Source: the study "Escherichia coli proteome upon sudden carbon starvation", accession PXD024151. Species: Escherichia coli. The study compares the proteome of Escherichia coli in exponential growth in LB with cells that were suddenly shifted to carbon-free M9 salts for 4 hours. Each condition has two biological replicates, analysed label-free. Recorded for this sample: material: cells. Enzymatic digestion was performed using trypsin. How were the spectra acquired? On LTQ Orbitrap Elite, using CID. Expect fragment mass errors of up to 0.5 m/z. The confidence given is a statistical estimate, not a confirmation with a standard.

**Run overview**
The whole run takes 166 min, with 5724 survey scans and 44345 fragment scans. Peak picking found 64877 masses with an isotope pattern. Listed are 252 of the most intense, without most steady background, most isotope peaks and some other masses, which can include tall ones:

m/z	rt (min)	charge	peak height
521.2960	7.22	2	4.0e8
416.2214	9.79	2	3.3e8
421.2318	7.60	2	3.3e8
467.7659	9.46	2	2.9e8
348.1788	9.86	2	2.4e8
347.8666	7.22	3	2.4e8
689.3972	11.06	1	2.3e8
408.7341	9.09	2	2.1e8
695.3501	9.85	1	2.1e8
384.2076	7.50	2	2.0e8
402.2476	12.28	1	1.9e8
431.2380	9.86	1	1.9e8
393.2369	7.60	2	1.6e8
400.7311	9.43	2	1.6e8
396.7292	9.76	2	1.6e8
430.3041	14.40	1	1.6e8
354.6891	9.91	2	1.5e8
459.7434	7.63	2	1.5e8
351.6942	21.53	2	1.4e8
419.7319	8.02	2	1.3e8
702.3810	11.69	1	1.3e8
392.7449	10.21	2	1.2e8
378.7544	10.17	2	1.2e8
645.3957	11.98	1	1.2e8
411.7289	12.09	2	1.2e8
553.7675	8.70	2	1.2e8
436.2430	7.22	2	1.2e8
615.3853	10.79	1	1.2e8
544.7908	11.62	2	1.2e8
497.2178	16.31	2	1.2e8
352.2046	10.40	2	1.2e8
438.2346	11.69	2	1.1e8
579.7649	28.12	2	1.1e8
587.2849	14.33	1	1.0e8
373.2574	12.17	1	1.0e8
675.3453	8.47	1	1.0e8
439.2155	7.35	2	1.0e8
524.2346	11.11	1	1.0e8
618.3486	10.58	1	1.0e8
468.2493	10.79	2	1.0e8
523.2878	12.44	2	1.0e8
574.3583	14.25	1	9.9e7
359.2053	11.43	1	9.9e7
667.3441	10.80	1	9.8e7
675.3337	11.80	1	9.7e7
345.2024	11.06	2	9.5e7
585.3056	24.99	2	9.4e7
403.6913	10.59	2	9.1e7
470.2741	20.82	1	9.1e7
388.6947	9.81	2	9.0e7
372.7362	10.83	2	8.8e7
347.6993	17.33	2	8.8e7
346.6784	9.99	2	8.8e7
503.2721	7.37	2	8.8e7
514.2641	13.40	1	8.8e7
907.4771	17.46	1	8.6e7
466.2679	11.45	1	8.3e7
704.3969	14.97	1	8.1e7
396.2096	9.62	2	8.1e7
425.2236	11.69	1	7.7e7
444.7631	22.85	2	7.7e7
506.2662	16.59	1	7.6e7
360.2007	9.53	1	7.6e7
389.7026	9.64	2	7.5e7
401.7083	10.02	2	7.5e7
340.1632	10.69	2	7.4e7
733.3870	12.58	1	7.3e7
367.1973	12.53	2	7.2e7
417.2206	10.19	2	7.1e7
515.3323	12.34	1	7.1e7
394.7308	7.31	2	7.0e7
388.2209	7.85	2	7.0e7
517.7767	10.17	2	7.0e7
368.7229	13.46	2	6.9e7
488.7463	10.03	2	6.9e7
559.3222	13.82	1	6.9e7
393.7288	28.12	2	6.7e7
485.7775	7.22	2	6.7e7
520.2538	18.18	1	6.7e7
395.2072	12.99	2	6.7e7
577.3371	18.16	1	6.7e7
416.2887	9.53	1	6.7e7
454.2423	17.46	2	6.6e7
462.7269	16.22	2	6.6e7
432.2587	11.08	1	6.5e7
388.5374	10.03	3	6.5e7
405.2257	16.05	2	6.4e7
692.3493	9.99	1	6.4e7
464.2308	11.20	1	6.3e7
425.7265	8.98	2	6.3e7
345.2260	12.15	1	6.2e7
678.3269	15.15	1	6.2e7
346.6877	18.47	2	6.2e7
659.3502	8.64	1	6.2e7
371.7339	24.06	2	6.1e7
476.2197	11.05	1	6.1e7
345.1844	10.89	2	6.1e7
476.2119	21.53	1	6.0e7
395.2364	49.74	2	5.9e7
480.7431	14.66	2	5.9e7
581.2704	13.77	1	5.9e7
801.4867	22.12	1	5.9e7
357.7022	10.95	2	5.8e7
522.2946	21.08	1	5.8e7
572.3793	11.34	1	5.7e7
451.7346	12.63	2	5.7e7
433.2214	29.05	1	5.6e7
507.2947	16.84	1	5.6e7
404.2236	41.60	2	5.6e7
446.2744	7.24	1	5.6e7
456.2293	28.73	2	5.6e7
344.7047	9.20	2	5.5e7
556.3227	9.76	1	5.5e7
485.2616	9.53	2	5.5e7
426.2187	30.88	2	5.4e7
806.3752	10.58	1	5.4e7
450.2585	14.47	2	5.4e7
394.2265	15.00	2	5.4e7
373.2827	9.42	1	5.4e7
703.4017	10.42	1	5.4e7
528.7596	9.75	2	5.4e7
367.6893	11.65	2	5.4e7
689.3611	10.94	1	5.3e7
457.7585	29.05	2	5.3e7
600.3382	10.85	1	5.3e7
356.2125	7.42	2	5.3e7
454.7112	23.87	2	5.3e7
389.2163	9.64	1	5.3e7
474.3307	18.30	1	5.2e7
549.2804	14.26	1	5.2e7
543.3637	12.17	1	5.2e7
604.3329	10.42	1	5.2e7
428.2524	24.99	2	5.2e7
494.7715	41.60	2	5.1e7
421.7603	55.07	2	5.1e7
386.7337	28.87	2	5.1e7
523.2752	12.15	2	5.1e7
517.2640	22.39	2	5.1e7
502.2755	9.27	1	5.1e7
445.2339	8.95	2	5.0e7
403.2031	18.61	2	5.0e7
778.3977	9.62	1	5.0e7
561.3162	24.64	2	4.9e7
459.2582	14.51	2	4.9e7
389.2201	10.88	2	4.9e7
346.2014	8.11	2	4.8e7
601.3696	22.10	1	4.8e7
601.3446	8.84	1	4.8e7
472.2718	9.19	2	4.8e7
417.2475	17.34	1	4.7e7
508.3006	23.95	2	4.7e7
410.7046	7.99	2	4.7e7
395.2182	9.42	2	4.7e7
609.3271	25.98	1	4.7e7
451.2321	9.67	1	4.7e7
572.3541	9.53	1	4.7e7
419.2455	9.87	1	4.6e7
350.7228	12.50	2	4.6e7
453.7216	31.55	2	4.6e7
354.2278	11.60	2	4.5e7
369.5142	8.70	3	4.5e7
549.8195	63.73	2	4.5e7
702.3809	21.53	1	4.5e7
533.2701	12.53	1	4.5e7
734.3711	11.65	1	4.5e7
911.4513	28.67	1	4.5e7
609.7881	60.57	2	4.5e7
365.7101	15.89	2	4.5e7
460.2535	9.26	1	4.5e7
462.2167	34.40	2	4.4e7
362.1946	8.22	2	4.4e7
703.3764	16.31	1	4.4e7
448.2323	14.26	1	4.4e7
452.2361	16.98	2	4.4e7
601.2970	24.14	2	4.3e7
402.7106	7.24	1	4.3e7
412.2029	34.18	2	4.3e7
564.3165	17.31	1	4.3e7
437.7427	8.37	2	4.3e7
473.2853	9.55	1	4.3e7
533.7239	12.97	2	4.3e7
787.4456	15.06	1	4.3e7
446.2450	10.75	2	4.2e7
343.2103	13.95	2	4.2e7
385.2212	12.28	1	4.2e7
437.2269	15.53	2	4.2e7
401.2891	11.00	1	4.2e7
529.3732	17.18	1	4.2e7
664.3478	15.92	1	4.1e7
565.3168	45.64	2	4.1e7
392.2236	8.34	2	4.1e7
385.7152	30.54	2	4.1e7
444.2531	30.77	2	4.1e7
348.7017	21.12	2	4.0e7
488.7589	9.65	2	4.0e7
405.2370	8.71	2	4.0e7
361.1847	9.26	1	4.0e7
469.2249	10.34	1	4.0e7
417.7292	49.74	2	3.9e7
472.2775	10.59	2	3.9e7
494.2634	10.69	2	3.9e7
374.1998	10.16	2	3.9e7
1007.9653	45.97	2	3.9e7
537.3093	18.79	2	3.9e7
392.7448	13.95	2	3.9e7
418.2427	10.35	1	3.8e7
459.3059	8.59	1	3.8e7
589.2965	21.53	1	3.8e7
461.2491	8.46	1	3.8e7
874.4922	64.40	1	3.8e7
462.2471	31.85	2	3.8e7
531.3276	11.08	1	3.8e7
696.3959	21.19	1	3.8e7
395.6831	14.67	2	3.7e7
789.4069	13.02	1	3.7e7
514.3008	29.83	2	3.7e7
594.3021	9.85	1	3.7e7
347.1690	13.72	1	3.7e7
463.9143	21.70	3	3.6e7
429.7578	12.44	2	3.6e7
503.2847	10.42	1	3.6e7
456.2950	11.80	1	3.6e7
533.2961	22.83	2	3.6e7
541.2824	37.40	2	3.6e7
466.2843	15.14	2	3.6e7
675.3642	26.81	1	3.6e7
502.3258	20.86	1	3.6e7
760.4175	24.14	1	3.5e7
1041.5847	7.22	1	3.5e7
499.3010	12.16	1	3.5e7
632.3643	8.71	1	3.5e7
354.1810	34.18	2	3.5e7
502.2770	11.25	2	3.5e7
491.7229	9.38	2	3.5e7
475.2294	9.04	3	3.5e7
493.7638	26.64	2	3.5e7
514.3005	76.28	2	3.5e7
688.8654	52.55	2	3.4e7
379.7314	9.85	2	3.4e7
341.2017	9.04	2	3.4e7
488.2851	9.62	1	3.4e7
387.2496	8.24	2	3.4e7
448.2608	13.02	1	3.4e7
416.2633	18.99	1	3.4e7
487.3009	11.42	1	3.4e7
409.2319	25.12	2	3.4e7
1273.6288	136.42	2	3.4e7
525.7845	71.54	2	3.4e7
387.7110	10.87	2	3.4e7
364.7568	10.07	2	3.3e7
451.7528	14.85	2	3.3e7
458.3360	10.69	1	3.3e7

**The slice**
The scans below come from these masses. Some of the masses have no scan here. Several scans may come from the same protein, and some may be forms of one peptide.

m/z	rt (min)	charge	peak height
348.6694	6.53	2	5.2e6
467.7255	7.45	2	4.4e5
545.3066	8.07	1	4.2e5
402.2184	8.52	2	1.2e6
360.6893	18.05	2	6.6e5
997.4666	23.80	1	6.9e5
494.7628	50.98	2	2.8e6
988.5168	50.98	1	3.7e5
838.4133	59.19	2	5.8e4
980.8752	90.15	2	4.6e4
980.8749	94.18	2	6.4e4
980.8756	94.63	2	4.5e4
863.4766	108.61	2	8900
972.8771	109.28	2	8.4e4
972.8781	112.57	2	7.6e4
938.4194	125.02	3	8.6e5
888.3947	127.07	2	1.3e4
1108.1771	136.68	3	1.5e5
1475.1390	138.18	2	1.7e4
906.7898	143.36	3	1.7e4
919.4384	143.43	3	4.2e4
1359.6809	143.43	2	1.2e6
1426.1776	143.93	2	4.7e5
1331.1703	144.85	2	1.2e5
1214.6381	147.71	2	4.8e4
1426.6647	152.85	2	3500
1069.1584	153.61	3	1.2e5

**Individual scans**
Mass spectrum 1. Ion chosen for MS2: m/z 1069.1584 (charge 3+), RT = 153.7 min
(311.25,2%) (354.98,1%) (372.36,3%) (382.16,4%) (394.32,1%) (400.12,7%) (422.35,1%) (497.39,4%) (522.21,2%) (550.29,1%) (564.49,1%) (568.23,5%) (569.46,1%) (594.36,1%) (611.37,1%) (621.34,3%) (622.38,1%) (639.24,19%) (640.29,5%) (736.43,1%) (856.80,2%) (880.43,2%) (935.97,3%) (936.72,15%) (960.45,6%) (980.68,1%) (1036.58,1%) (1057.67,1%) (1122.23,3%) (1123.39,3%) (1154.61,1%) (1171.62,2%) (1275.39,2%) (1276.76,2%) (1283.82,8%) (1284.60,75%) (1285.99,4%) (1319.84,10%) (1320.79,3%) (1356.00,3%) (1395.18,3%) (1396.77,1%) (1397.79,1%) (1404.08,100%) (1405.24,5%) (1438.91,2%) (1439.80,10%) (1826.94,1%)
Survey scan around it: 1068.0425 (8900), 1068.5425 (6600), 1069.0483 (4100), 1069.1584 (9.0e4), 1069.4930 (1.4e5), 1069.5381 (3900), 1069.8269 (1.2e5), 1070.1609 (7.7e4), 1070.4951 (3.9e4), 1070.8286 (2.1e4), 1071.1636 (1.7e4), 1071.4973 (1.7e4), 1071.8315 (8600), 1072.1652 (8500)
Labelled peaks: 382.16 is b5-H2O, 400.12 is b5, 497.39 is b6, 568.23 is b7, 621.34 is b8-H2O, 639.24 is b8, 640.29 is b8 13C, 1319.84 is y27^2, 1404.08 is y29^2
Shortlist: {"AAGEAPAAPQVTAEDASASLAELLNAGLGGSDNE plus a calcium ion in place of two protons (+37.947 Da), site not determined": "40%"}
Protein: DNA-directed RNA polymerase subunit beta' (rpoC, P0A8T8), if the peptide is right

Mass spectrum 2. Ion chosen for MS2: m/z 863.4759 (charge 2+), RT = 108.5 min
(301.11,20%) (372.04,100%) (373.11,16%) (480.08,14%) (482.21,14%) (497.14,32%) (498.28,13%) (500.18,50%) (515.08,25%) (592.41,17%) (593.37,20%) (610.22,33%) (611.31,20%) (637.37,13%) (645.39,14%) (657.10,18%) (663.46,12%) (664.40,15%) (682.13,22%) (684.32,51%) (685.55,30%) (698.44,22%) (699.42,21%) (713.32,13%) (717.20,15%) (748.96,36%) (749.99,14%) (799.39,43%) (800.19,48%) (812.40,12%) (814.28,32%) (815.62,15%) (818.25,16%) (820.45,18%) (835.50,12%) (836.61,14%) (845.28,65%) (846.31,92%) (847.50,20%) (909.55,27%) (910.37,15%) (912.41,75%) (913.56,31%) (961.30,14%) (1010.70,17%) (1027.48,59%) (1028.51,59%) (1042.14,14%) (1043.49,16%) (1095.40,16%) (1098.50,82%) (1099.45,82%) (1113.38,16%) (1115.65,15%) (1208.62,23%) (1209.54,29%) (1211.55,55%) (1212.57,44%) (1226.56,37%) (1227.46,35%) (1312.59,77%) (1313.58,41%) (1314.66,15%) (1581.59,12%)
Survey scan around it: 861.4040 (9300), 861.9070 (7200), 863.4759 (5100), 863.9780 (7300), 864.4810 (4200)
Labelled peaks: 301.11 is b3, 372.04 is y3, 373.11 is y3 13C, 482.21 is y4-H2O, 497.14 is b5-H2O, 498.28 is b5-H2O 13C, 500.18 is y4, 515.08 is b5, 610.22 is b6-H2O, 682.13 is b7-NH3, 684.32 is y6, 713.32 is y13^2, 748.96 is y14^2, 799.39 is y7, 814.28 is b8, 912.41 is y8, 913.56 is y8 13C, 1027.48 is y9, 1095.40 is b11-H2O, 1098.50 is y10, 1113.38 is b11, 1209.54 is b12-NH3, 1211.55 is y11, 1212.57 is y11 13C, 1226.56 is b12, 1227.46 is b12 13C, 1312.59 is y12, 1313.58 is y12 13C
Shortlist: {"NDALTLADIDALKPQK": "99%"}
Protein: Aminodeoxychorismate synthase component 2 (pabA, P00903)

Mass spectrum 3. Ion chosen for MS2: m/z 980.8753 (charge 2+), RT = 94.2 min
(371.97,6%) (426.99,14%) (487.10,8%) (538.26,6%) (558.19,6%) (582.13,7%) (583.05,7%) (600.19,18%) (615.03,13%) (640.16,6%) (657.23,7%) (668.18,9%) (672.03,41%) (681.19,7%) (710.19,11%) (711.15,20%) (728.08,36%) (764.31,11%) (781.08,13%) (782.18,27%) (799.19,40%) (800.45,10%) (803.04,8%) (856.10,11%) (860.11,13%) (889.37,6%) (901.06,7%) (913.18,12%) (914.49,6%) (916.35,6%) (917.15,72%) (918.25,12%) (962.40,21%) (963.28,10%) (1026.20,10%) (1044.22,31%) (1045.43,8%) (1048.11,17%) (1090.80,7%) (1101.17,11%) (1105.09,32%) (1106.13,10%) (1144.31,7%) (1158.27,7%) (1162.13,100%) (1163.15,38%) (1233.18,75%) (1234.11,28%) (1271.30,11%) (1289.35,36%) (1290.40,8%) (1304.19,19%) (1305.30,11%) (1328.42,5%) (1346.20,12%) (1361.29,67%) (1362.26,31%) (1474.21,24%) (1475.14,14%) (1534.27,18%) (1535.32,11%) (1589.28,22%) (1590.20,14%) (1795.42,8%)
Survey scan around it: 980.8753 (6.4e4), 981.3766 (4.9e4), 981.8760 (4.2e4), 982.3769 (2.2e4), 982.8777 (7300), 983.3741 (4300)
Labelled peaks: 371.97 is b4, 426.99 is y4, 487.10 is b5, 558.19 is y5, 582.13 is b6-H2O, 600.19 is b6, 615.03 is y6, 640.16 is b7-NH3, 657.23 is b7, 672.03 is y7, 710.19 is b8-H2O, 711.15 is b8-NH3, 728.08 is b8, 781.08 is b9-H2O, 782.18 is b9-NH3, 799.19 is b9, 803.04 is y8, 856.10 is b10, 860.11 is y9, 913.18 is b11, 917.15 is y10, 918.25 is y10 13C, 1026.20 is b12-H2O, 1044.22 is b12, 1048.11 is y11, 1101.17 is b13, 1105.09 is y12, 1106.13 is y12 13C, 1158.27 is b14, 1162.13 is y13, 1163.15 is y13 13C, 1233.18 is y14, 1234.11 is y14 13C, 1271.30 is b15-H2O, 1289.35 is b15, 1290.40 is b15 13C, 1304.19 is y15, 1305.30 is y15 13C, 1328.42 is b16-H2O, 1346.20 is b16, 1361.29 is y16, 1362.26 is y16 13C, 1474.21 is y17, 1475.14 is y17 13C, 1534.27 is b18, 1535.32 is b18 13C, 1589.28 is y18, 1590.20 is y18 13C, 1795.42 is b21
Shortlist: {"NDAADLGAAGGMGGMGGMGGM(+15.99)M(+15.99)": "85%", "NDAADLGAAGGMGGMGGM(+15.99)GGM(+15.99)M": "5%", "NDAADLGAAGGMGGMGGM(+15.99)GGMM(+15.99)": "5%"}
Protein: Chaperonin GroEL (groEL, P0A6F7)

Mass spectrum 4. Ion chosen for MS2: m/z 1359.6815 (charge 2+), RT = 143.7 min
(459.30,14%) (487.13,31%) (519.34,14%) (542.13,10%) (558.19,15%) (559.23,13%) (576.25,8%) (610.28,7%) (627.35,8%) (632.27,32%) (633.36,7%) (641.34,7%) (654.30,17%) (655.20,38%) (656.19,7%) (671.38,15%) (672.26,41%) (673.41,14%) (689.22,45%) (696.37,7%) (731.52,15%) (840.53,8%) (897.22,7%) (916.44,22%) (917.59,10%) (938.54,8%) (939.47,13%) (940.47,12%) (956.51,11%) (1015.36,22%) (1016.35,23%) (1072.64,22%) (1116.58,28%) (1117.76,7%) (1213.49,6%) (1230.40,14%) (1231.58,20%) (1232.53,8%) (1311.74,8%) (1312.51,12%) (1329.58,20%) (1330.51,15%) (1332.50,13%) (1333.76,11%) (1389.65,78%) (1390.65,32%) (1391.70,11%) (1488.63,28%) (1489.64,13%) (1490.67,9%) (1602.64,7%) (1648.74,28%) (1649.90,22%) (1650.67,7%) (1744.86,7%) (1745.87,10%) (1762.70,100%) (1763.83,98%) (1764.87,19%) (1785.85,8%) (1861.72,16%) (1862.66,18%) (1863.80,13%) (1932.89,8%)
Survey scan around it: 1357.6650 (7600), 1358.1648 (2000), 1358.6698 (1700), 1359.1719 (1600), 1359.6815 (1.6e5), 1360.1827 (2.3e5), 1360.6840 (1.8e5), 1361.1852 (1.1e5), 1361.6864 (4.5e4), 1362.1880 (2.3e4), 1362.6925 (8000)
Labelled peaks: 487.13 is b4-H2O, 519.34 is y5, 558.19 is b5-H2O, 576.25 is b5, 632.27 is y6, 633.36 is y6 13C, 671.38 is b6-H2O, 672.26 is b6-NH3, 673.41 is b6-NH3 13C, 689.22 is b6, 731.52 is y7, 916.44 is y9, 917.59 is y9 13C, 938.54 is b9-H2O, 939.47 is b9-NH3, 956.51 is b9, 1015.36 is y20^2, 1116.58 is y11, 1117.76 is y11 13C, 1213.49 is b11-NH3, 1230.40 is b11, 1231.58 is y12, 1232.53 is y12 13C, 1312.51 is b12-NH3, 1329.58 is b12, 1330.51 is b12 13C, 1332.50 is y13, 1389.65 is y14, 1390.65 is y14 13C, 1488.63 is y15, 1489.64 is y15 13C, 1602.64 is b15, 1648.74 is y16, 1649.90 is y16 13C, 1744.86 is y17-H2O, 1762.70 is y17, 1763.83 is y17 13C, 1861.72 is y18, 1862.66 is y18 13C, 1932.89 is y19
Shortlist: {"ENNFALPAVNC(+57.02)VGTDSINAVLETAAK": "99%"}
Protein: Fructose-bisphosphate aldolase class 2 (fbaA, P0AB72)

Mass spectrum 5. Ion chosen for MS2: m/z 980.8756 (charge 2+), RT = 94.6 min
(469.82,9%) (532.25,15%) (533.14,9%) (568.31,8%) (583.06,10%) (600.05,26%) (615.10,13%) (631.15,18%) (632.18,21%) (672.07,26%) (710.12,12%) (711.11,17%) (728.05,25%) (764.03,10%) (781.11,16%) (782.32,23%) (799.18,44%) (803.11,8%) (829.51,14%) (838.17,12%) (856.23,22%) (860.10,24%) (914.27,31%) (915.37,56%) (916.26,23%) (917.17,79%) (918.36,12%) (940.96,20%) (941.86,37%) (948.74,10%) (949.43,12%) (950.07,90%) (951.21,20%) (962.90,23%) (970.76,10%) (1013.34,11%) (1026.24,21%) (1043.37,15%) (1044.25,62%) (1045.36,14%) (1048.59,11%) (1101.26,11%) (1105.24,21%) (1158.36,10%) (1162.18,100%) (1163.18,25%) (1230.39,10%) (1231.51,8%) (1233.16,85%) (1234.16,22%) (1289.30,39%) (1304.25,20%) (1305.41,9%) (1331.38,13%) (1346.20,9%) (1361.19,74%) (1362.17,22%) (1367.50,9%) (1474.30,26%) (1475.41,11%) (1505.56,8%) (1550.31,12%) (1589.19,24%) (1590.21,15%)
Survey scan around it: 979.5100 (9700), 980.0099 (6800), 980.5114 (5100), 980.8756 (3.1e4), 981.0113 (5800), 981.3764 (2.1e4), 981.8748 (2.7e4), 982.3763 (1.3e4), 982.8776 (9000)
Same precursor as scan 3 and at about the same time. A modification may sit on another residue here, which would move the fragments between the two sites. Recurring here: scan 3's y9, y10, y12, y13, y14, y15, y16 and y17.
Labelled peaks: 583.06 is b6-NH3, 600.05 is b6, 615.10 is y6, 672.07 is y7, 710.12 is b8-H2O, 711.11 is b8-NH3, 728.05 is b8, 781.11 is b9-H2O, 799.18 is b9, 803.11 is y8, 838.17 is b10-H2O, 856.23 is b10, 860.10 is y9, 917.17 is y10, 918.36 is y10 13C, 1026.24 is b12-H2O, 1044.25 is b12, 1045.36 is b12 13C, 1101.26 is b13, 1105.24 is y12, 1158.36 is b14, 1162.18 is y13, 1163.18 is y13 13C, 1233.16 is y14, 1234.16 is y14 13C, 1289.30 is b15, 1304.25 is y15, 1305.41 is y15 13C, 1361.19 is y16, 1362.17 is y16 13C, 1474.30 is y17, 1475.41 is y17 13C, 1550.31 is b18
Shortlist: {"NDAADLGAAGGMGGMGGM(+15.99)GGM(+15.99)M": "70%", "NDAADLGAAGGMGGMGGM(+15.99)GGMM(+15.99)": "20%"}
Protein: Chaperonin GroEL (groEL, P0A6F7)

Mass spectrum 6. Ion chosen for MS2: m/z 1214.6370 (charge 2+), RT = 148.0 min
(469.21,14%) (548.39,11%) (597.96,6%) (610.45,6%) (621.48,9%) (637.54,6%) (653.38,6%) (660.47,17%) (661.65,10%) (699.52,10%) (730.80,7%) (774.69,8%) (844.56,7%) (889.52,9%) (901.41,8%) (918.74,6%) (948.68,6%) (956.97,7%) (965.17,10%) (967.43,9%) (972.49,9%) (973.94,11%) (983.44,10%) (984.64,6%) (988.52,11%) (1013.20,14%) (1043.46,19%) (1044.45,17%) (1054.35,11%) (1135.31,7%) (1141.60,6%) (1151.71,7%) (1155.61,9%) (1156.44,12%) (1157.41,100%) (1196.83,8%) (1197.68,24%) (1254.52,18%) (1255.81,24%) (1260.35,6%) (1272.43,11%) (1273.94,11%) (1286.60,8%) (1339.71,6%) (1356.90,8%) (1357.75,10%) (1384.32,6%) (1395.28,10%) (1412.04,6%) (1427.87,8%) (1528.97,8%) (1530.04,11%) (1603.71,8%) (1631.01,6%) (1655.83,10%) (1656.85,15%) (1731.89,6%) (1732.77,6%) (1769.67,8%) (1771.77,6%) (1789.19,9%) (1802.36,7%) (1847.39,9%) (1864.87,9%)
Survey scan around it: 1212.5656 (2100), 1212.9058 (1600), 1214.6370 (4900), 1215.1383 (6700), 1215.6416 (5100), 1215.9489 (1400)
Labelled peaks: 469.21 is b5, 660.47 is y6, 661.65 is y6 13C, 844.56 is y8, 972.49 is y9, 983.44 is b11-H2O, 1043.46 is y10, 1054.35 is b12-H2O, 1155.61 is b13-H2O, 1156.44 is b13-NH3 or y11, 1157.41 is y24-H2O^2, 1254.52 is b14-H2O, 1255.81 is y12, 1272.43 is b14, 1339.71 is y13-NH3, 1356.90 is y13, 1357.75 is a15, 1427.87 is y14, 1528.97 is y15, 1655.83 is b18, 1864.87 is b20-NH3
Shortlist: {"(+26.02)-ANDAAGDGTTTATVLAQAIITEGLK": "30%"}
Protein: Chaperonin GroEL (groEL, P0A6F7), if the peptide is right

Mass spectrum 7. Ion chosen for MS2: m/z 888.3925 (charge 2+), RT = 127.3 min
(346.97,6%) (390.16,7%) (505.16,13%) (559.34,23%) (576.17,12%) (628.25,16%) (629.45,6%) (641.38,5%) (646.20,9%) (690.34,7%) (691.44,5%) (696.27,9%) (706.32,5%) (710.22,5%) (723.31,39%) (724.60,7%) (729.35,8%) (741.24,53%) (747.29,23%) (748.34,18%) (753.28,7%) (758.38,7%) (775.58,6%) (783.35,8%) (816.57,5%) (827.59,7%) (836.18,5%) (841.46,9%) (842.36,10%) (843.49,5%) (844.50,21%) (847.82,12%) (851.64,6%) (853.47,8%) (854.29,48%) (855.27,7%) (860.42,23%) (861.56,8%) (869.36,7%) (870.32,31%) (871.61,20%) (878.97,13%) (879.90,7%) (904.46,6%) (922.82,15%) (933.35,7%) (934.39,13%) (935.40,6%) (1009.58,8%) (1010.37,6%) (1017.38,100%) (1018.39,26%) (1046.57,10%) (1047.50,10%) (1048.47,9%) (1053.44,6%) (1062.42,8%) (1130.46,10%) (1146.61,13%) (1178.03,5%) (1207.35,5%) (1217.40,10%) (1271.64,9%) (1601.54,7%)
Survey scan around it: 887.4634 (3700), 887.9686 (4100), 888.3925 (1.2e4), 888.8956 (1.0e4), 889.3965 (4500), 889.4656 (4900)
Labelled peaks: 390.16 is y4, 505.16 is y5, 559.34 is b5, 576.17 is y6, 628.25 is b6-H2O, 646.20 is b6, 706.32 is y7-NH3, 723.31 is y7, 741.24 is b7-H2O, 783.35 is y14^2, 854.29 is y8, 855.27 is y8 13C, 904.46 is b8-H2O, 1017.38 is y9, 1018.39 is y9 13C, 1053.44 is b9, 1130.46 is y10, 1217.40 is y11, 1271.64 is b11, 1601.54 is b15
Shortlist: {"(-17.03)-QVSFNSIYMM(+15.99)ADSGAR": "99%"}
Protein: DNA-directed RNA polymerase subunit beta' (rpoC, P0A8T8)

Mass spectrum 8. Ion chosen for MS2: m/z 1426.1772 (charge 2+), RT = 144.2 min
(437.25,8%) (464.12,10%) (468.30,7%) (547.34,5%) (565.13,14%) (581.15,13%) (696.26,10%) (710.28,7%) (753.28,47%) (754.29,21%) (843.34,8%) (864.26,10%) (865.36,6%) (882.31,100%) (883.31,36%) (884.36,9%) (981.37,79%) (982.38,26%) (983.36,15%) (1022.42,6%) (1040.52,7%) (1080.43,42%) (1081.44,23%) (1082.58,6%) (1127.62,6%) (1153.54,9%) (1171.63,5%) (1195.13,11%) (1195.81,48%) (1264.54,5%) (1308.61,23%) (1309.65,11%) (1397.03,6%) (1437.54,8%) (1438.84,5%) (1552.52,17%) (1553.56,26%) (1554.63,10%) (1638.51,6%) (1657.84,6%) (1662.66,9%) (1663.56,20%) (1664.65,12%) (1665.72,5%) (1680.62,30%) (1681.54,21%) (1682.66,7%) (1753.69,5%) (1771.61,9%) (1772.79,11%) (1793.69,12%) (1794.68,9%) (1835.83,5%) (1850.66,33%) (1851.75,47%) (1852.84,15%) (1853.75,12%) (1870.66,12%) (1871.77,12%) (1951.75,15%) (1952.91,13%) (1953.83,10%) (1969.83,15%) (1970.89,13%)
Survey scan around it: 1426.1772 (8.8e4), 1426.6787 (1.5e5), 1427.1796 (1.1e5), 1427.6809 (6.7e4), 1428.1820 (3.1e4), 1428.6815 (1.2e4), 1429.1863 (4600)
Labelled peaks: 437.25 is y3, 565.13 is y4, 581.15 is b6-H2O, 696.26 is y5, 710.28 is b7-H2O, 753.28 is y6, 754.29 is y6 13C, 843.34 is b8, 864.26 is y7-H2O, 865.36 is y7-H2O 13C, 882.31 is y7, 883.31 is y7 13C, 981.37 is y8, 982.38 is y8 13C, 1040.52 is b11-H2O, 1080.43 is y9, 1081.44 is y9 13C, 1153.54 is b12-H2O, 1171.63 is b12, 1308.61 is y11, 1309.65 is y11 13C, 1437.54 is y12, 1552.52 is y13, 1662.66 is y14-H2O, 1663.56 is y14-NH3, 1664.65 is y14-NH3 13C, 1680.62 is y14, 1681.54 is y14 13C, 1753.69 is b17-H2O, 1771.61 is b17, 1772.79 is b17 13C, 1793.69 is y15, 1794.68 is y15 13C, 1850.66 is y16, 1851.75 is y16 13C, 1870.66 is b18, 1871.77 is b18 13C, 1951.75 is y17, 1952.91 is y17 13C, 1969.83 is b19, 1970.89 is b19 13C
Shortlist: {"EGVITVEDGTGLQDELDVVEGMQFDR": "99%"}
Protein: Chaperonin GroEL (groEL, P0A6F7)

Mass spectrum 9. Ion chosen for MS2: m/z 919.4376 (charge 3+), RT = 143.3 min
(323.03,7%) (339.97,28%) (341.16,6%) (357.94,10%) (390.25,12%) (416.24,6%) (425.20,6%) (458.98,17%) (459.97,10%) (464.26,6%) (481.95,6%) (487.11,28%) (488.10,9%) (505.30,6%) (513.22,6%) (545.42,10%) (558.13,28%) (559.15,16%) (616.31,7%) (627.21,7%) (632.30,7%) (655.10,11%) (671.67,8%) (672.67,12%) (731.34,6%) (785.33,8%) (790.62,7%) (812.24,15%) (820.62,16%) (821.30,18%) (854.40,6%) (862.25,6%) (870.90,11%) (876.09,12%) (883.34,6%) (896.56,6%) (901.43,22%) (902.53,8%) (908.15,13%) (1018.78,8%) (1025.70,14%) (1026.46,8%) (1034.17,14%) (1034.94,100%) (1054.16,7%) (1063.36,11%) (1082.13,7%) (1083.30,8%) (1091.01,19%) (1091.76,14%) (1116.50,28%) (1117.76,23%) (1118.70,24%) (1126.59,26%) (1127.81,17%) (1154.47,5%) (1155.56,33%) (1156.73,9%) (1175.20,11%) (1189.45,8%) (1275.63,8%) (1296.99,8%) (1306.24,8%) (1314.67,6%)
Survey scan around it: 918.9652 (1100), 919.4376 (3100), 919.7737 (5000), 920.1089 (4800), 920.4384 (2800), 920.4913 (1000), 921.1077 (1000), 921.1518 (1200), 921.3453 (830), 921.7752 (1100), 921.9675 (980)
Labelled peaks: 357.94 is b3, 390.25 is y4, 458.98 is y9^2, 487.11 is b4-H2O, 488.10 is b4-H2O 13C, 505.30 is b4, 632.30 is y6, 731.34 is y7, 821.30 is b15^2, 1025.70 is y20-H2O^2, 1034.94 is y20^2, 1054.16 is b20-H2O^2, 1063.36 is b20^2, 1082.13 is y21-H2O^2, 1091.01 is y21^2, 1116.50 is y11, 1117.76 is y22-H2O^2, 1126.59 is y22^2, 1175.20 is b22-H2O^2
Shortlist: {"ENNFALPAVNC(+57.02)VGTDSINAVLETAAK with a calcium ion in place of two protons (+37.947 Da); the site is not settled": "40%"}
Protein: Fructose-bisphosphate aldolase class 2 (fbaA, P0AB72), if the peptide is right

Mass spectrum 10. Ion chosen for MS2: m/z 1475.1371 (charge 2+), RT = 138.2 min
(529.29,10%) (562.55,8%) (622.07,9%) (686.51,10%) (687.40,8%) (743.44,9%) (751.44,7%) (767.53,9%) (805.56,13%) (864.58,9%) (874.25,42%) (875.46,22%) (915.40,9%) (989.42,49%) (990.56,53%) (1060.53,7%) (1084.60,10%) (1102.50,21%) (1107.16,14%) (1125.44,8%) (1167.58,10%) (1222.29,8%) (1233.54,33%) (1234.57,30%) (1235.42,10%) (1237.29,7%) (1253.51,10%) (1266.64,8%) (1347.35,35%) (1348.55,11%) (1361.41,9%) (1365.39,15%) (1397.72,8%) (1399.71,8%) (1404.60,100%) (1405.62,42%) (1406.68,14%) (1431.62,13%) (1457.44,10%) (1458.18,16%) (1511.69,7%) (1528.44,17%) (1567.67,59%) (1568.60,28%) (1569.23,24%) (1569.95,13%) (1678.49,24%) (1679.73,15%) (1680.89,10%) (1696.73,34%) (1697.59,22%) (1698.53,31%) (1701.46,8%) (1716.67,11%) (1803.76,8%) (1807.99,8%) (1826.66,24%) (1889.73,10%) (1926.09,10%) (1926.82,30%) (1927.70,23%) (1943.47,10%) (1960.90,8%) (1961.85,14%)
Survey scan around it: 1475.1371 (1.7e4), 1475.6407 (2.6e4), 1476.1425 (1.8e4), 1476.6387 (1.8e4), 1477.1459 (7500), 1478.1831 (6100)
Labelled peaks: 686.51 is y6, 743.44 is y7, 874.25 is y8, 989.42 is y9, 990.56 is y18-H2O^2, 1102.50 is y10, 1233.54 is y11, 1234.57 is y11 13C, 1253.51 is b13, 1365.39 is b14-NH3, 1404.60 is y13, 1405.62 is y13 13C, 1528.44 is b15-NH3, 1567.67 is y14, 1568.60 is y14 13C, 1696.73 is y15, 1697.59 is y15 13C, 1698.53 is b17-H2O, 1716.67 is b17, 1926.82 is y17, 1927.70 is y17 13C
Shortlist: {"GGDGN(-17.03)YGYNAATEEYGNMIDMGILDPTK": "25%", "GGDGNYGYN(-17.03)AATEEYGNMIDMGILDPTK": "10%"}
Protein: Chaperonin GroEL (groEL, P0A6F7), if the peptide is right

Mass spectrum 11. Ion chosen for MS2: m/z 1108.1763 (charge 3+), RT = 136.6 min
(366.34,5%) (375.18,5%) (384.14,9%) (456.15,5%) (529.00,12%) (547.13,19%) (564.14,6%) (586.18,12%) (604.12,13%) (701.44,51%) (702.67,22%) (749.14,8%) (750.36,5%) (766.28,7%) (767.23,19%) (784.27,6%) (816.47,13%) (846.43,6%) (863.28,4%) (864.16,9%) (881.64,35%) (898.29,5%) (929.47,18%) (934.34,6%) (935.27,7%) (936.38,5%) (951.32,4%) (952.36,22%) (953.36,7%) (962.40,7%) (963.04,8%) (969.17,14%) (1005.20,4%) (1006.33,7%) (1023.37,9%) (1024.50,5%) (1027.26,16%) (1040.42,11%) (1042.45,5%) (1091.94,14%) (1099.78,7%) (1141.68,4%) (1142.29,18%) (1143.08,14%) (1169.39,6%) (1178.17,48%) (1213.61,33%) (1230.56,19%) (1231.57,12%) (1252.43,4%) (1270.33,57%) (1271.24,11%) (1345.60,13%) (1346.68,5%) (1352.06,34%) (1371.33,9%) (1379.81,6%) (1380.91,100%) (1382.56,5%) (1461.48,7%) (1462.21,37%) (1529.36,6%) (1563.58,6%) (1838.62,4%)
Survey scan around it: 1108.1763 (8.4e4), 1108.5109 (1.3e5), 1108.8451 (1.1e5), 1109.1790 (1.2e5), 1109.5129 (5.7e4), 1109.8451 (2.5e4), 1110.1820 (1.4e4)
Labelled peaks: 375.18 is y3, 384.14 is b5-NH3, 547.13 is b6-NH3, 564.14 is b6, 586.18 is y5-H2O, 604.12 is y5 or b7-NH3, 701.44 is y6, 766.28 is b8-H2O, 767.23 is b8-NH3, 784.27 is b8, 816.47 is y7, 898.29 is b9, 929.47 is y8, 951.32 is b10-H2O, 952.36 is b10-NH3, 953.36 is b10-NH3 13C, 962.40 is y17^2, 969.17 is b10, 1023.37 is b11-NH3, 1027.26 is y18^2, 1040.42 is b11, 1042.45 is y9, 1091.94 is y19^2, 1099.78 is y10, 1142.29 is y20^2, 1230.56 is y11, 1231.57 is y11 13C, 1252.43 is b13-H2O, 1270.33 is b13 or y23^2, 1345.60 is y12, 1346.68 is y12 13C, 1352.06 is y24^2, 1371.33 is y25-H2O^2 or a14, 1461.48 is y26^2
Shortlist: {"GGDGNYGYNAATEEYGNMIDMGILDPTKVTR": "99%"}
Protein: Chaperonin GroEL (groEL, P0A6F7)

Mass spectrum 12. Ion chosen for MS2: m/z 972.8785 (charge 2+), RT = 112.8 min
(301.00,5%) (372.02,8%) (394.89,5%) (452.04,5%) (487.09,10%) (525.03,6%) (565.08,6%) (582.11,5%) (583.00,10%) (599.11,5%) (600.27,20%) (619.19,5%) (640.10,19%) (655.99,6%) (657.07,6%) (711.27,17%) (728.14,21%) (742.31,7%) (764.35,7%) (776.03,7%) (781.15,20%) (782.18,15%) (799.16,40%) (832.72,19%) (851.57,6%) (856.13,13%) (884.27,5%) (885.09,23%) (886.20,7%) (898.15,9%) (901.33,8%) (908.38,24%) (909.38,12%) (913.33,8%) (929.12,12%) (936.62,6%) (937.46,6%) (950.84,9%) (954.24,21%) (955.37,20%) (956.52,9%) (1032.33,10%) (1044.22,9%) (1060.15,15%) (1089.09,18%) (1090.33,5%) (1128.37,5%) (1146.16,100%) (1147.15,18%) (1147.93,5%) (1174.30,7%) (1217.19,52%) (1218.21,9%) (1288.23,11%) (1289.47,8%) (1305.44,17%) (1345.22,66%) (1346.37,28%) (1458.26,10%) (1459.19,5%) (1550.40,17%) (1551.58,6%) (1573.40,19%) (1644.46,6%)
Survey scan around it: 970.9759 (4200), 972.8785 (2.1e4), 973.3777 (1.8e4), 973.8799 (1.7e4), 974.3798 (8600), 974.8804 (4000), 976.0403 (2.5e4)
Relative to scan 3, the neutral mass is about 15.99 Da lighter. Shared peaks include scan 3's b5, b7, b8, b9, b10, b11, b12 and b16. Shifted by that mass: scan 3's y6 to 599.11, y7 to 655.99, y11 to 1032.33, y12 to 1089.09, y13 to 1146.16.
Labelled peaks: 301.00 is b3, 372.02 is b4, 394.89 is y4, 487.09 is b5, 525.03 is y5-NH3, 582.11 is b6-H2O, 583.00 is b6-NH3, 599.11 is y6, 640.10 is b7-NH3, 655.99 is y7, 657.07 is b7, 728.14 is b8, 781.15 is b9-H2O, 799.16 is b9, 856.13 is b10, 913.33 is b11, 1032.33 is y11, 1044.22 is b12, 1089.09 is y12, 1146.16 is y13, 1147.15 is y13 13C, 1217.19 is y14, 1218.21 is y14 13C, 1288.23 is y15, 1345.22 is y16, 1346.37 is b16, 1458.26 is y17, 1459.19 is y17 13C, 1550.40 is b18, 1551.58 is b18 13C, 1573.40 is y18, 1644.46 is y19
Shortlist: {"NDAADLGAAGGMGGMGGM(+15.99)GGMM": "50%", "NDAADLGAAGGM(+15.99)GGMGGMGGMM": "40%", "NDAADLGAAGGMGGM(+15.99)GGMGGMM": "10%"}
Protein: Chaperonin GroEL (groEL, P0A6F7)

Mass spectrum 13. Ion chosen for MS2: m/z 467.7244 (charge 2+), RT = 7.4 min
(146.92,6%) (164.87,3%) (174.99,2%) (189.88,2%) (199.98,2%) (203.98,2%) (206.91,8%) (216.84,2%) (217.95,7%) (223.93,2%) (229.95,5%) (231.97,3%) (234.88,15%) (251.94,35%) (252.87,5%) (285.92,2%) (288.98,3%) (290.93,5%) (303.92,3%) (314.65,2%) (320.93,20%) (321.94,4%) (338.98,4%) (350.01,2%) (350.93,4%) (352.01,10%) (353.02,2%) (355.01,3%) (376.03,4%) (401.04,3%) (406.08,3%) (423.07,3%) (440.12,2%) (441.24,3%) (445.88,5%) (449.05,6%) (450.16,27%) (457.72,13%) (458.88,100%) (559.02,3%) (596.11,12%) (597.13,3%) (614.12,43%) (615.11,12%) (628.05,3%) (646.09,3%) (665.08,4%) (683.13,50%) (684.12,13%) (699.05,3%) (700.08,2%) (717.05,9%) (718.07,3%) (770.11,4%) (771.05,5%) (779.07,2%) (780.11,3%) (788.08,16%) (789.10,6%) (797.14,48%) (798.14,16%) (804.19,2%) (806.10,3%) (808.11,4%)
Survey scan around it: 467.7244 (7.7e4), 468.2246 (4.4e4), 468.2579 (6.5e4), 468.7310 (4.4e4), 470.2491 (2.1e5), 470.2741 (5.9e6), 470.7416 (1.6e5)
Labelled peaks: 146.92 is y1, 199.98 is y2-H2O, 217.95 is y2, 223.93 is a2, 234.88 is b2-NH3, 251.94 is b2, 288.98 is y3, 320.93 is b3-H2O, 338.98 is b3, 376.03 is y4, 458.88 is p-H2O^2, 559.02 is b5, 596.11 is y6, 597.13 is y6 13C, 628.05 is b6-H2O, 646.09 is b6, 665.08 is y7-H2O, 683.13 is y7, 684.12 is y7 13C, 699.05 is b7-H2O, 717.05 is b7, 718.07 is b7 13C, 770.11 is b8-H2O, 771.05 is b8-NH3, 788.08 is b8, 789.10 is b8 13C, 797.14 is y8, 798.14 is y8 13C
Shortlist: {"HNSGYSAAK": "99%"}
Protein: Sorbitol-6-phosphate 2-dehydrogenase (srlD, P05707)

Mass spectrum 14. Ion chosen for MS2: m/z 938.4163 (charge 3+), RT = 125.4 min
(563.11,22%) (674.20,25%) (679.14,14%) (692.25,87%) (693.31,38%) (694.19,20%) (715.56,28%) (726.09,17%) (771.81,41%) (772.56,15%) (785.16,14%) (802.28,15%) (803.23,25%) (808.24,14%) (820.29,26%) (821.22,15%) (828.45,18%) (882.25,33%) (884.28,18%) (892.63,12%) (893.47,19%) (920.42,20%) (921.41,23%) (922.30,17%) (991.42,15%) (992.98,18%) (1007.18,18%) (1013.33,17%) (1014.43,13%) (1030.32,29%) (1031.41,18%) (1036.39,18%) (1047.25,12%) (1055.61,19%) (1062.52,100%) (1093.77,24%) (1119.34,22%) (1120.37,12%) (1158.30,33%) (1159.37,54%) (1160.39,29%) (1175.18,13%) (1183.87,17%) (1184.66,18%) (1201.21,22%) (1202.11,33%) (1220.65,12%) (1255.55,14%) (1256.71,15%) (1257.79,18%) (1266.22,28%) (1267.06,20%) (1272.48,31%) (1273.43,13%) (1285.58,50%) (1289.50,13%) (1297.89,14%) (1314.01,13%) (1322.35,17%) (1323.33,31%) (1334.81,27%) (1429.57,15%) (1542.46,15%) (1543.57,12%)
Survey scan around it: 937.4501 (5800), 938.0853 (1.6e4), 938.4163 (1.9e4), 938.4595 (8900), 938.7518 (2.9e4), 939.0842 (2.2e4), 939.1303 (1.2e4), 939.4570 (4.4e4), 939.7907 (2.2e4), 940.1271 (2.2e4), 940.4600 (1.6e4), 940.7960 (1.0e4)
Labelled peaks: 679.14 is y6, 726.09 is y12^2, 808.24 is y7, 991.42 is y16^2, 1036.39 is y9, 1055.61 is y17^2, 1183.87 is y19^2
Shortlist: {"SMDLEQEC(+57.02)EQLREELN(+0.98)ETNSETK": "45%", "SMDLEQEC(+57.02)EQ(+0.98)LREELNETNSETK": "10%", "SMDLEQEC(+57.02)EQLREELNETNSETK via the M+1 peak": "10%"}
Protein: DNA-directed RNA polymerase subunit beta' (rpoC, P0A8T8), if the peptide is right

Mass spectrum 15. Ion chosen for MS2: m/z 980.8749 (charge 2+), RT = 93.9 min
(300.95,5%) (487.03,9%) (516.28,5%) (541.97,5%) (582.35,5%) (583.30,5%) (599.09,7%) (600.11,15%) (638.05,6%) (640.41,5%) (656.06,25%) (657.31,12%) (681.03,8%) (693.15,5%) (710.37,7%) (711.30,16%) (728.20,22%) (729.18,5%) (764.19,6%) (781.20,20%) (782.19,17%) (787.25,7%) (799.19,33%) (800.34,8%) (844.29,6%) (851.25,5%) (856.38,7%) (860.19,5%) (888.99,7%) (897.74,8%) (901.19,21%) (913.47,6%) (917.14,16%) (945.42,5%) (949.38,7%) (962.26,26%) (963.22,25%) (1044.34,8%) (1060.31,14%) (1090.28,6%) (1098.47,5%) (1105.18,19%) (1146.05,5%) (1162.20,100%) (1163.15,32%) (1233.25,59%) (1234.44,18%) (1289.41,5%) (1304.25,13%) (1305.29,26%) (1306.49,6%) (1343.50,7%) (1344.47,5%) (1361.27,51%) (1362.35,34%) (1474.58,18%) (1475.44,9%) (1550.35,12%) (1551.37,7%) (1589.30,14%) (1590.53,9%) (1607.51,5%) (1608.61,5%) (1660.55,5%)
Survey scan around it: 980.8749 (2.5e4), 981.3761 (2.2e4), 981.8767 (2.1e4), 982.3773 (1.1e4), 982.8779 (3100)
Same precursor as scan 3 and at about the same time. A modification may sit on another residue here, which would move the fragments between the two sites. Recurring here: scan 3's b10, y12, y13, y14, y15, y16, y17 and y18.
Labelled peaks: 300.95 is b3, 487.03 is b5, 541.97 is y5, 599.09 is y6, 600.11 is b6, 638.05 is y7-H2O, 656.06 is y7, 728.20 is b8, 729.18 is b8 13C, 781.20 is b9-H2O, 787.25 is y8, 799.19 is b9, 800.34 is b9 13C, 844.29 is y9, 856.38 is b10, 901.19 is y10, 1060.31 is b12, 1105.18 is y12, 1162.20 is y13, 1163.15 is y13 13C, 1233.25 is y14, 1234.44 is y14 13C, 1304.25 is y15, 1305.29 is b15, 1361.27 is y16, 1474.58 is y17, 1475.44 is y17 13C, 1550.35 is b18, 1551.37 is b18 13C, 1589.30 is y18, 1607.51 is b19, 1608.61 is b19 13C, 1660.55 is y19
Shortlist: {"NDAADLGAAGGM(+15.99)GGMGGMGGM(+15.99)M": "70%", "NDAADLGAAGGM(+15.99)GGMGGMGGMM(+15.99)": "20%", "NDAADLGAAGGM(+15.99)GGMGGM(+15.99)GGMM": "10%"}
Protein: Chaperonin GroEL (groEL, P0A6F7)

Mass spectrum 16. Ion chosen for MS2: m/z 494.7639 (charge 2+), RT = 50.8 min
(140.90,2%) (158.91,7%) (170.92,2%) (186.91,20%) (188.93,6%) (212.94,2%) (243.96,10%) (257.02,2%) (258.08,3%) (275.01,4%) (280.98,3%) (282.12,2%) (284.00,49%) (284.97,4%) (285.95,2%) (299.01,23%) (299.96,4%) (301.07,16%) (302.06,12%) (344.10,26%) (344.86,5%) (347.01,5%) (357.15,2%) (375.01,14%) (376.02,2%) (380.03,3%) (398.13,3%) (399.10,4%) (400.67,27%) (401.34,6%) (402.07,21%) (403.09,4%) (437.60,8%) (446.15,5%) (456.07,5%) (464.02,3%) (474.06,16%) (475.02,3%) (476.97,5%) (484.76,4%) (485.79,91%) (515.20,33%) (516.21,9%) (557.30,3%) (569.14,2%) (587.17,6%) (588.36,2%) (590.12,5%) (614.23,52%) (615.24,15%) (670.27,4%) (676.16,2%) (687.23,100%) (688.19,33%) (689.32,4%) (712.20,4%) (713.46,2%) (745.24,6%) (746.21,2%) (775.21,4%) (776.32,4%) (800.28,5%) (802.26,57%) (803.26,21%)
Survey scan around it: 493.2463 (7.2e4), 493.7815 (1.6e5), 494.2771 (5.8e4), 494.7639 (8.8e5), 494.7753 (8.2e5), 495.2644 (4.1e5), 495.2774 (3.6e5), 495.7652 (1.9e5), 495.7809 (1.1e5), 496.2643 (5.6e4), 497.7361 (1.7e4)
Labelled peaks: 158.91 is a2, 186.91 is b2, 243.96 is b3 or y2, 258.08 is y5^2, 284.00 is y3-NH3, 301.07 is y3, 347.01 is a4, 375.01 is b4, 376.02 is b4 13C, 402.07 is y4, 403.09 is y4 13C, 456.07 is b5-H2O, 474.06 is b5, 475.02 is b5 13C, 485.79 is p-H2O^2, 515.20 is y5, 516.21 is y5 13C, 569.14 is b6-H2O, 587.17 is b6, 588.36 is b6 13C, 614.23 is y6, 615.24 is y6 13C, 670.27 is b7-H2O, 802.26 is y8, 803.26 is y8 13C
Shortlist: {"GEGMVLTGPK": "99%"}
Protein: DNA-directed RNA polymerase subunit beta' (rpoC, P0A8T8)

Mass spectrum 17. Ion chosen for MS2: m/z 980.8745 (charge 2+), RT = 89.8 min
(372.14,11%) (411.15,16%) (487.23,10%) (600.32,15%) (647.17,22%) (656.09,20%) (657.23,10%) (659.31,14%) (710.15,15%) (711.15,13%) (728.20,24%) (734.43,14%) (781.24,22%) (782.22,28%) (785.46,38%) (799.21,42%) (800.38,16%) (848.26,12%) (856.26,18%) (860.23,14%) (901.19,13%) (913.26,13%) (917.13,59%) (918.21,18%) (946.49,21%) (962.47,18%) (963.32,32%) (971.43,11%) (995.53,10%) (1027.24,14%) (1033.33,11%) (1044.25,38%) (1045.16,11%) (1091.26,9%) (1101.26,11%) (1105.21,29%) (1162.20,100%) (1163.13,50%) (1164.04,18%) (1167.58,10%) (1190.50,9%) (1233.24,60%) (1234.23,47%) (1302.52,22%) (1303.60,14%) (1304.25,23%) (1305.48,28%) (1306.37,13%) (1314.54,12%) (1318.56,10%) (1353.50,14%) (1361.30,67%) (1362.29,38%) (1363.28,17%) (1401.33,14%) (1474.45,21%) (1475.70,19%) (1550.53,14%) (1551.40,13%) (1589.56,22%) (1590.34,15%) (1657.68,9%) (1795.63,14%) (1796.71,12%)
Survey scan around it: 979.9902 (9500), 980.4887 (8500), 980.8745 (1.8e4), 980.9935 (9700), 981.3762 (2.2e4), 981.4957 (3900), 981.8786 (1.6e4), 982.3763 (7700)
Same precursor as scan 3, but 4 min earlier. A modification may sit on another residue here, which would move the fragments between the two sites. Shared peaks include that scan's y9, y10, y12, y13, y14, y15, y16 and y17.
Labelled peaks: 372.14 is b4, 656.09 is y7, 710.15 is b8-H2O, 728.20 is b8, 781.24 is b9-H2O, 782.22 is b9-NH3, 799.21 is b9, 800.38 is b9 13C, 856.26 is b10, 860.23 is y9, 913.26 is b11, 917.13 is y10, 918.21 is y10 13C, 1027.24 is b12-NH3, 1044.25 is b12, 1045.16 is b12 13C, 1101.26 is b13, 1105.21 is y12, 1162.20 is y13, 1163.13 is y13 13C, 1233.24 is y14, 1234.23 is y14 13C, 1304.25 is y15, 1305.48 is b15, 1306.37 is b15 13C, 1361.30 is y16, 1401.33 is b17-H2O, 1474.45 is y17, 1550.53 is b18, 1551.40 is b18 13C, 1589.56 is y18 or b19-H2O
Shortlist: {"NDAADLGAAGGMGGM(+15.99)GGMGGM(+15.99)M": "60%", "NDAADLGAAGGMGGM(+15.99)GGMGGMM(+15.99)": "35%"}
Protein: Chaperonin GroEL (groEL, P0A6F7)

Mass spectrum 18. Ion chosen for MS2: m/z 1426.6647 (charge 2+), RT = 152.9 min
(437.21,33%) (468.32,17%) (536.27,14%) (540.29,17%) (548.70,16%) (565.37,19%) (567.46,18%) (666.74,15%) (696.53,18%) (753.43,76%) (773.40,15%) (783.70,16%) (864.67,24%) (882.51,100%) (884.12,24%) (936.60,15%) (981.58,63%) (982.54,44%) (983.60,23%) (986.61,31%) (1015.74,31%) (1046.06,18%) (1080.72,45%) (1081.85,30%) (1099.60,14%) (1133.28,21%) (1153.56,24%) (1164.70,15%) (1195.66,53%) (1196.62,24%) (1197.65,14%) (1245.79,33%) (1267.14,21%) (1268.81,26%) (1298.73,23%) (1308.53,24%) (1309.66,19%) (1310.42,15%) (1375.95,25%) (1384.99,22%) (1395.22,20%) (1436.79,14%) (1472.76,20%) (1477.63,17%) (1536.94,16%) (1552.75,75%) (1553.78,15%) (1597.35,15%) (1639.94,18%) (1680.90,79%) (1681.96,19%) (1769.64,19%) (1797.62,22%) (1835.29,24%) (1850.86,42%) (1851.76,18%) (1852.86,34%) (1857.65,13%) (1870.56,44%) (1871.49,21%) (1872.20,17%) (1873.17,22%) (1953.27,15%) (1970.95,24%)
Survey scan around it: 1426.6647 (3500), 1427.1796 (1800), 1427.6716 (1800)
Against scan 8, the neutral mass is about 0.97 Da heavier. Recurring here: that scan's y3, y4, y5, y6, y7, y8, y9 and y13.
Labelled peaks: 437.21 is y3, 565.37 is y4, 696.53 is y5, 753.43 is y6, 882.51 is y7, 981.58 is y8, 982.54 is y8 13C, 1080.72 is y9, 1081.85 is y9 13C, 1195.66 is y10, 1196.62 is y10 13C, 1552.75 is y13, 1553.78 is y13 13C, 1639.94 is b16-H2O, 1970.95 is b19
Shortlist: {"EGVITVEDGTGLQ(+0.98)DELDVVEGMQFDR": "60%", "EGVITVEDGTGLQDELDVVEGMQFDR via the M+1 peak": "25%"}
Protein: Chaperonin GroEL (groEL, P0A6F7)

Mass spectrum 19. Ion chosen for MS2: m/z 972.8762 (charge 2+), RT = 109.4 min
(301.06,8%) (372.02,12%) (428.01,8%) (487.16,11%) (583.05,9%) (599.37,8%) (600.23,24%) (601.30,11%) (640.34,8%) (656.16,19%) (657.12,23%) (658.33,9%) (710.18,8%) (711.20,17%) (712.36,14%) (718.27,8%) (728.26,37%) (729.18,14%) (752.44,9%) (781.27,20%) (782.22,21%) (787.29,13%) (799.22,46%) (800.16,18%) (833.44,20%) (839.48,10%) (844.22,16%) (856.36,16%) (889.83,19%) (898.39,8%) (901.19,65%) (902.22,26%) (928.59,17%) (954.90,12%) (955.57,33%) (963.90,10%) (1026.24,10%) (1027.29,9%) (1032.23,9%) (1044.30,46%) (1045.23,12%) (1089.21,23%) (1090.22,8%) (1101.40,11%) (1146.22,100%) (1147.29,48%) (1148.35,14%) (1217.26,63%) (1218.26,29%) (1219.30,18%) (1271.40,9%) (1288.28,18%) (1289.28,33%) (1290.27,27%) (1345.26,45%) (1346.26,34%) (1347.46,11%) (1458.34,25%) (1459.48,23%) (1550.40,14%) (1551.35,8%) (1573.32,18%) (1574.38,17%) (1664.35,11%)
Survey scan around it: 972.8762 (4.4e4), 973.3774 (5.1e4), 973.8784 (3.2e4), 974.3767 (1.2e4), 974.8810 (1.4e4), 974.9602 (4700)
Against scan 3, the neutral mass is about 16.00 Da lighter. The peaks in common include that scan's b6, b7, b8, b9, b10, b12, b13 and b15. Moved by the same mass: that scan's y7 to 656.16, y8 to 787.29, y9 to 844.22, y10 to 901.19, y11 to 1032.23.
Labelled peaks: 301.06 is b3, 372.02 is b4, 487.16 is b5, 583.05 is b6-NH3, 600.23 is b6, 601.30 is b6 13C, 656.16 is y7, 657.12 is b7, 710.18 is b8-H2O, 711.20 is b8-NH3, 728.26 is b8, 729.18 is b8 13C, 781.27 is b9-H2O, 782.22 is b9-NH3, 787.29 is y8, 799.22 is b9, 800.16 is b9 13C, 844.22 is y9, 856.36 is b10, 901.19 is y10, 902.22 is y10 13C, 963.90 is p-H2O^2, 1026.24 is b12-H2O, 1032.23 is y11, 1044.30 is b12, 1045.23 is b12 13C, 1089.21 is y12, 1090.22 is y12 13C, 1101.40 is b13, 1146.22 is y13, 1147.29 is y13 13C, 1217.26 is y14, 1218.26 is y14 13C, 1271.40 is b15-H2O, 1288.28 is y15, 1289.28 is b15, 1290.27 is b15 13C, 1345.26 is y16, 1346.26 is y16 13C, 1458.34 is y17, 1459.48 is y17 13C, 1550.40 is b18, 1551.35 is b18 13C, 1573.32 is y18, 1574.38 is y18 13C, 1664.35 is b20
Shortlist: {"NDAADLGAAGGMGGMGGM(+15.99)GGMM": "80%", "NDAADLGAAGGMGGMGGMGGM(+15.99)M": "15%"}
Protein: Chaperonin GroEL (groEL, P0A6F7)

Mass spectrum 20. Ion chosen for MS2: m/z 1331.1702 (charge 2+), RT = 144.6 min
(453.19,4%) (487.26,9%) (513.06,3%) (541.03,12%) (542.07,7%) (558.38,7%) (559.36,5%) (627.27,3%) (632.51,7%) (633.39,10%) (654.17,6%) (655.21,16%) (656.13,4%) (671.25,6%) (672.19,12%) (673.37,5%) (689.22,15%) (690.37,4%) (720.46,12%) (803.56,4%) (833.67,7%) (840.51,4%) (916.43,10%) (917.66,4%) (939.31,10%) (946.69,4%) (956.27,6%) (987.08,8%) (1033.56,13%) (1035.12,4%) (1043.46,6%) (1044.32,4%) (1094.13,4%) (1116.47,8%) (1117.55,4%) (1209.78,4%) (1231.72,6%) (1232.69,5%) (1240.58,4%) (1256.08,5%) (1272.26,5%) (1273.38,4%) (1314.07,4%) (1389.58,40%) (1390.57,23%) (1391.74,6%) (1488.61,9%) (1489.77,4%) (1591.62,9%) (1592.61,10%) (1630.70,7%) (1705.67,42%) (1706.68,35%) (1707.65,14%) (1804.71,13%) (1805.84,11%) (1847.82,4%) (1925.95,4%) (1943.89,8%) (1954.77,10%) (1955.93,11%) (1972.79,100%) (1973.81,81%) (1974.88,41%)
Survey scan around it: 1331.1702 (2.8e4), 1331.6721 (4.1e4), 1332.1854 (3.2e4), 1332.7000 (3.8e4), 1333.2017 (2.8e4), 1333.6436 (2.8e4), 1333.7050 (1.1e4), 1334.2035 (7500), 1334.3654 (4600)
Against scan 4, the neutral mass is about 57.02 Da lighter. Recurring here: that scan's b6, b9, y9, y11, y14 and y15. Shifted by that mass, divided by the ion's charge: that scan's y16 to 1591.62, y17 to 1705.67, y18 to 1804.71, y20^2 to 987.08.
Labelled peaks: 671.25 is b6-H2O, 672.19 is b6-NH3, 673.37 is b6-NH3 13C, 689.22 is b6, 690.37 is b6 13C, 916.43 is y9, 939.31 is b9-NH3, 956.27 is b9, 987.08 is y20^2, 1043.46 is y21^2, 1116.47 is y11, 1117.55 is y11 13C, 1389.58 is y14, 1390.57 is y14 13C, 1488.61 is y15, 1489.77 is y15 13C, 1591.62 is y16, 1592.61 is y16 13C, 1705.67 is y17, 1706.68 is y17 13C, 1804.71 is y18, 1805.84 is y18 13C, 1954.77 is y20-H2O, 1955.93 is y20-H2O 13C, 1972.79 is y20, 1973.81 is y20 13C
Shortlist: {"ENNFALPAVNCVGTDSINAVLETAAK": "90%"}
Protein: Fructose-bisphosphate aldolase class 2 (fbaA, P0AB72)

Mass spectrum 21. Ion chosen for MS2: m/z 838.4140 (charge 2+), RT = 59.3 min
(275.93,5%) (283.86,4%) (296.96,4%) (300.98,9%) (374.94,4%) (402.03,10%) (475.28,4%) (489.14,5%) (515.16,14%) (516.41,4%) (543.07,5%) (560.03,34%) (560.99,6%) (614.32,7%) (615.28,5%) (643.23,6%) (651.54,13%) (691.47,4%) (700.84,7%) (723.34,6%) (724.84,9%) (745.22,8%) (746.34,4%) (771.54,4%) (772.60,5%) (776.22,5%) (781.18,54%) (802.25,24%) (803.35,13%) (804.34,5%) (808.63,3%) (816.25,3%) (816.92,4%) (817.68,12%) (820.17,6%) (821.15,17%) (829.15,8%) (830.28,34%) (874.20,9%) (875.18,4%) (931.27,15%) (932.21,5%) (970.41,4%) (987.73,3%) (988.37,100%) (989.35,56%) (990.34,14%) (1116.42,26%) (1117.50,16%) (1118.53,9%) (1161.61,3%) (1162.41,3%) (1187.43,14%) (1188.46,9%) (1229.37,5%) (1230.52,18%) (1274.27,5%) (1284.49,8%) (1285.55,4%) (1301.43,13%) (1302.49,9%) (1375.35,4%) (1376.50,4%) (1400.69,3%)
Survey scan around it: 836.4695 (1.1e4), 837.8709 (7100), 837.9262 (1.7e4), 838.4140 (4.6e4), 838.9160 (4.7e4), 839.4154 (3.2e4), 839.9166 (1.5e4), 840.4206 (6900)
Compared with scan 16, the neutral mass is about 687.30 Da heavier. Shared peaks include that scan's y3, y4, y5, y6 and y8. Moved by the same mass: that scan's b2 to 874.20 (b8 here), b6 to 1274.27 (b12 here).
Labelled peaks: 275.93 is b2, 300.98 is y3, 374.94 is b3, 402.03 is y4, 489.14 is b4, 515.16 is y5, 543.07 is b5-NH3, 560.03 is b5, 560.99 is b5 13C, 614.32 is y6, 651.54 is y13^2, 700.84 is y14^2, 781.18 is y15^2, 802.25 is y8, 803.35 is y8 13C, 829.15 is p-H2O^2, 830.28 is p-NH3^2, 874.20 is b8, 875.18 is b8 13C, 931.27 is y9, 932.21 is y9 13C, 970.41 is y10-H2O, 988.37 is y10, 989.35 is y10 13C, 1116.42 is y11, 1117.50 is y11 13C, 1187.43 is y12, 1188.46 is y12 13C, 1274.27 is b12, 1284.49 is y13-NH3, 1285.55 is y13-NH3 13C, 1301.43 is y13, 1302.49 is y13 13C, 1375.35 is b13, 1376.50 is b13 13C, 1400.69 is y14
Shortlist: {"DC(+57.02)VNAKGEGMVLTGPK": "99%"}
Protein: DNA-directed RNA polymerase subunit beta' (rpoC, P0A8T8)

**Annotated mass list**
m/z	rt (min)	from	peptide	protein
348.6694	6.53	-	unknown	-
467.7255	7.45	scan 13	HNSGYSAAK	srlD
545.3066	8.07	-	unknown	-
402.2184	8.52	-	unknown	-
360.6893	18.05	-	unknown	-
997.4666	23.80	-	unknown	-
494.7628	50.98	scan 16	GEGMVLTGPK	rpoC
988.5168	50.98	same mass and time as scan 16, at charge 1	GEGMVLTGPK	rpoC
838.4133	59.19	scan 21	DC(+57.02)VNAKGEGMVLTGPK	rpoC
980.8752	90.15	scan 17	NDAADLGAAGGMGGM(+15.99)GGMGGM(+15.99)M (site uncertain)	groEL
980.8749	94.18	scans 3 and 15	NDAADLGAAGGMGGMGGMGGM(+15.99)M(+15.99) (site uncertain)	groEL
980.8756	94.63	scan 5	NDAADLGAAGGMGGMGGM(+15.99)GGM(+15.99)M (site uncertain)	groEL
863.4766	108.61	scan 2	NDALTLADIDALKPQK	pabA
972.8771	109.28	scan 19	NDAADLGAAGGMGGMGGM(+15.99)GGMM (site uncertain)	groEL
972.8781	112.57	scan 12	NDAADLGAAGGMGGMGGM(+15.99)GGMM (site uncertain)	groEL
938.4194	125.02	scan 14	SMDLEQEC(+57.02)EQLREELN(+0.98)ETNSETK (only a guess)	rpoC, if the peptide is right
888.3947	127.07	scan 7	(-17.03)-QVSFNSIYMM(+15.99)ADSGAR	rpoC
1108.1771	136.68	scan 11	GGDGNYGYNAATEEYGNMIDMGILDPTKVTR	groEL
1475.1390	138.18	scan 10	GGDGN(-17.03)YGYNAATEEYGNMIDMGILDPTK (only a guess)	groEL, if the peptide is right
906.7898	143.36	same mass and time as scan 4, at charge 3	ENNFALPAVNC(+57.02)VGTDSINAVLETAAK	fbaA
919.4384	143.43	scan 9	ENNFALPAVNC(+57.02)VGTDSINAVLETAAK and a calcium ion in place of two protons (+37.947 Da), position not fixed by the fragments (only a guess)	fbaA, if the peptide is right
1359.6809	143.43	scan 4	ENNFALPAVNC(+57.02)VGTDSINAVLETAAK	fbaA
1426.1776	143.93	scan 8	EGVITVEDGTGLQDELDVVEGMQFDR	groEL
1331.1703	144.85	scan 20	ENNFALPAVNCVGTDSINAVLETAAK	fbaA
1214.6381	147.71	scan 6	(+26.02)-ANDAAGDGTTTATVLAQAIITEGLK (only a guess)	groEL, if the peptide is right
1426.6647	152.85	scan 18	EGVITVEDGTGLQ(+0.98)DELDVVEGMQFDR (uncertain)	groEL
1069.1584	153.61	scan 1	AAGEAPAAPQVTAEDASASLAELLNAGLGGSDNE plus a calcium ion in place of two protons (+37.947 Da), site not determined (only a guess)	rpoC, if the peptide is right

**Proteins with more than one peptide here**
- Scans 3, 5, 8, 11, 12, 15, 17, 18 and 19: 3 peptides of Chaperonin GroEL (groEL, P0A6F7). These scans cover residues 172-197, 471-501 and 527-548 of its 548 residues. Scans 6 and 10 may belong here too.
- Scans 7, 16 and 21: 3 peptides of DNA-directed RNA polymerase subunit beta' (rpoC, P0A8T8). These scans cover residues 516-531 and 716-731 of its 1407 residues. Scans 1 and 14 may belong here too.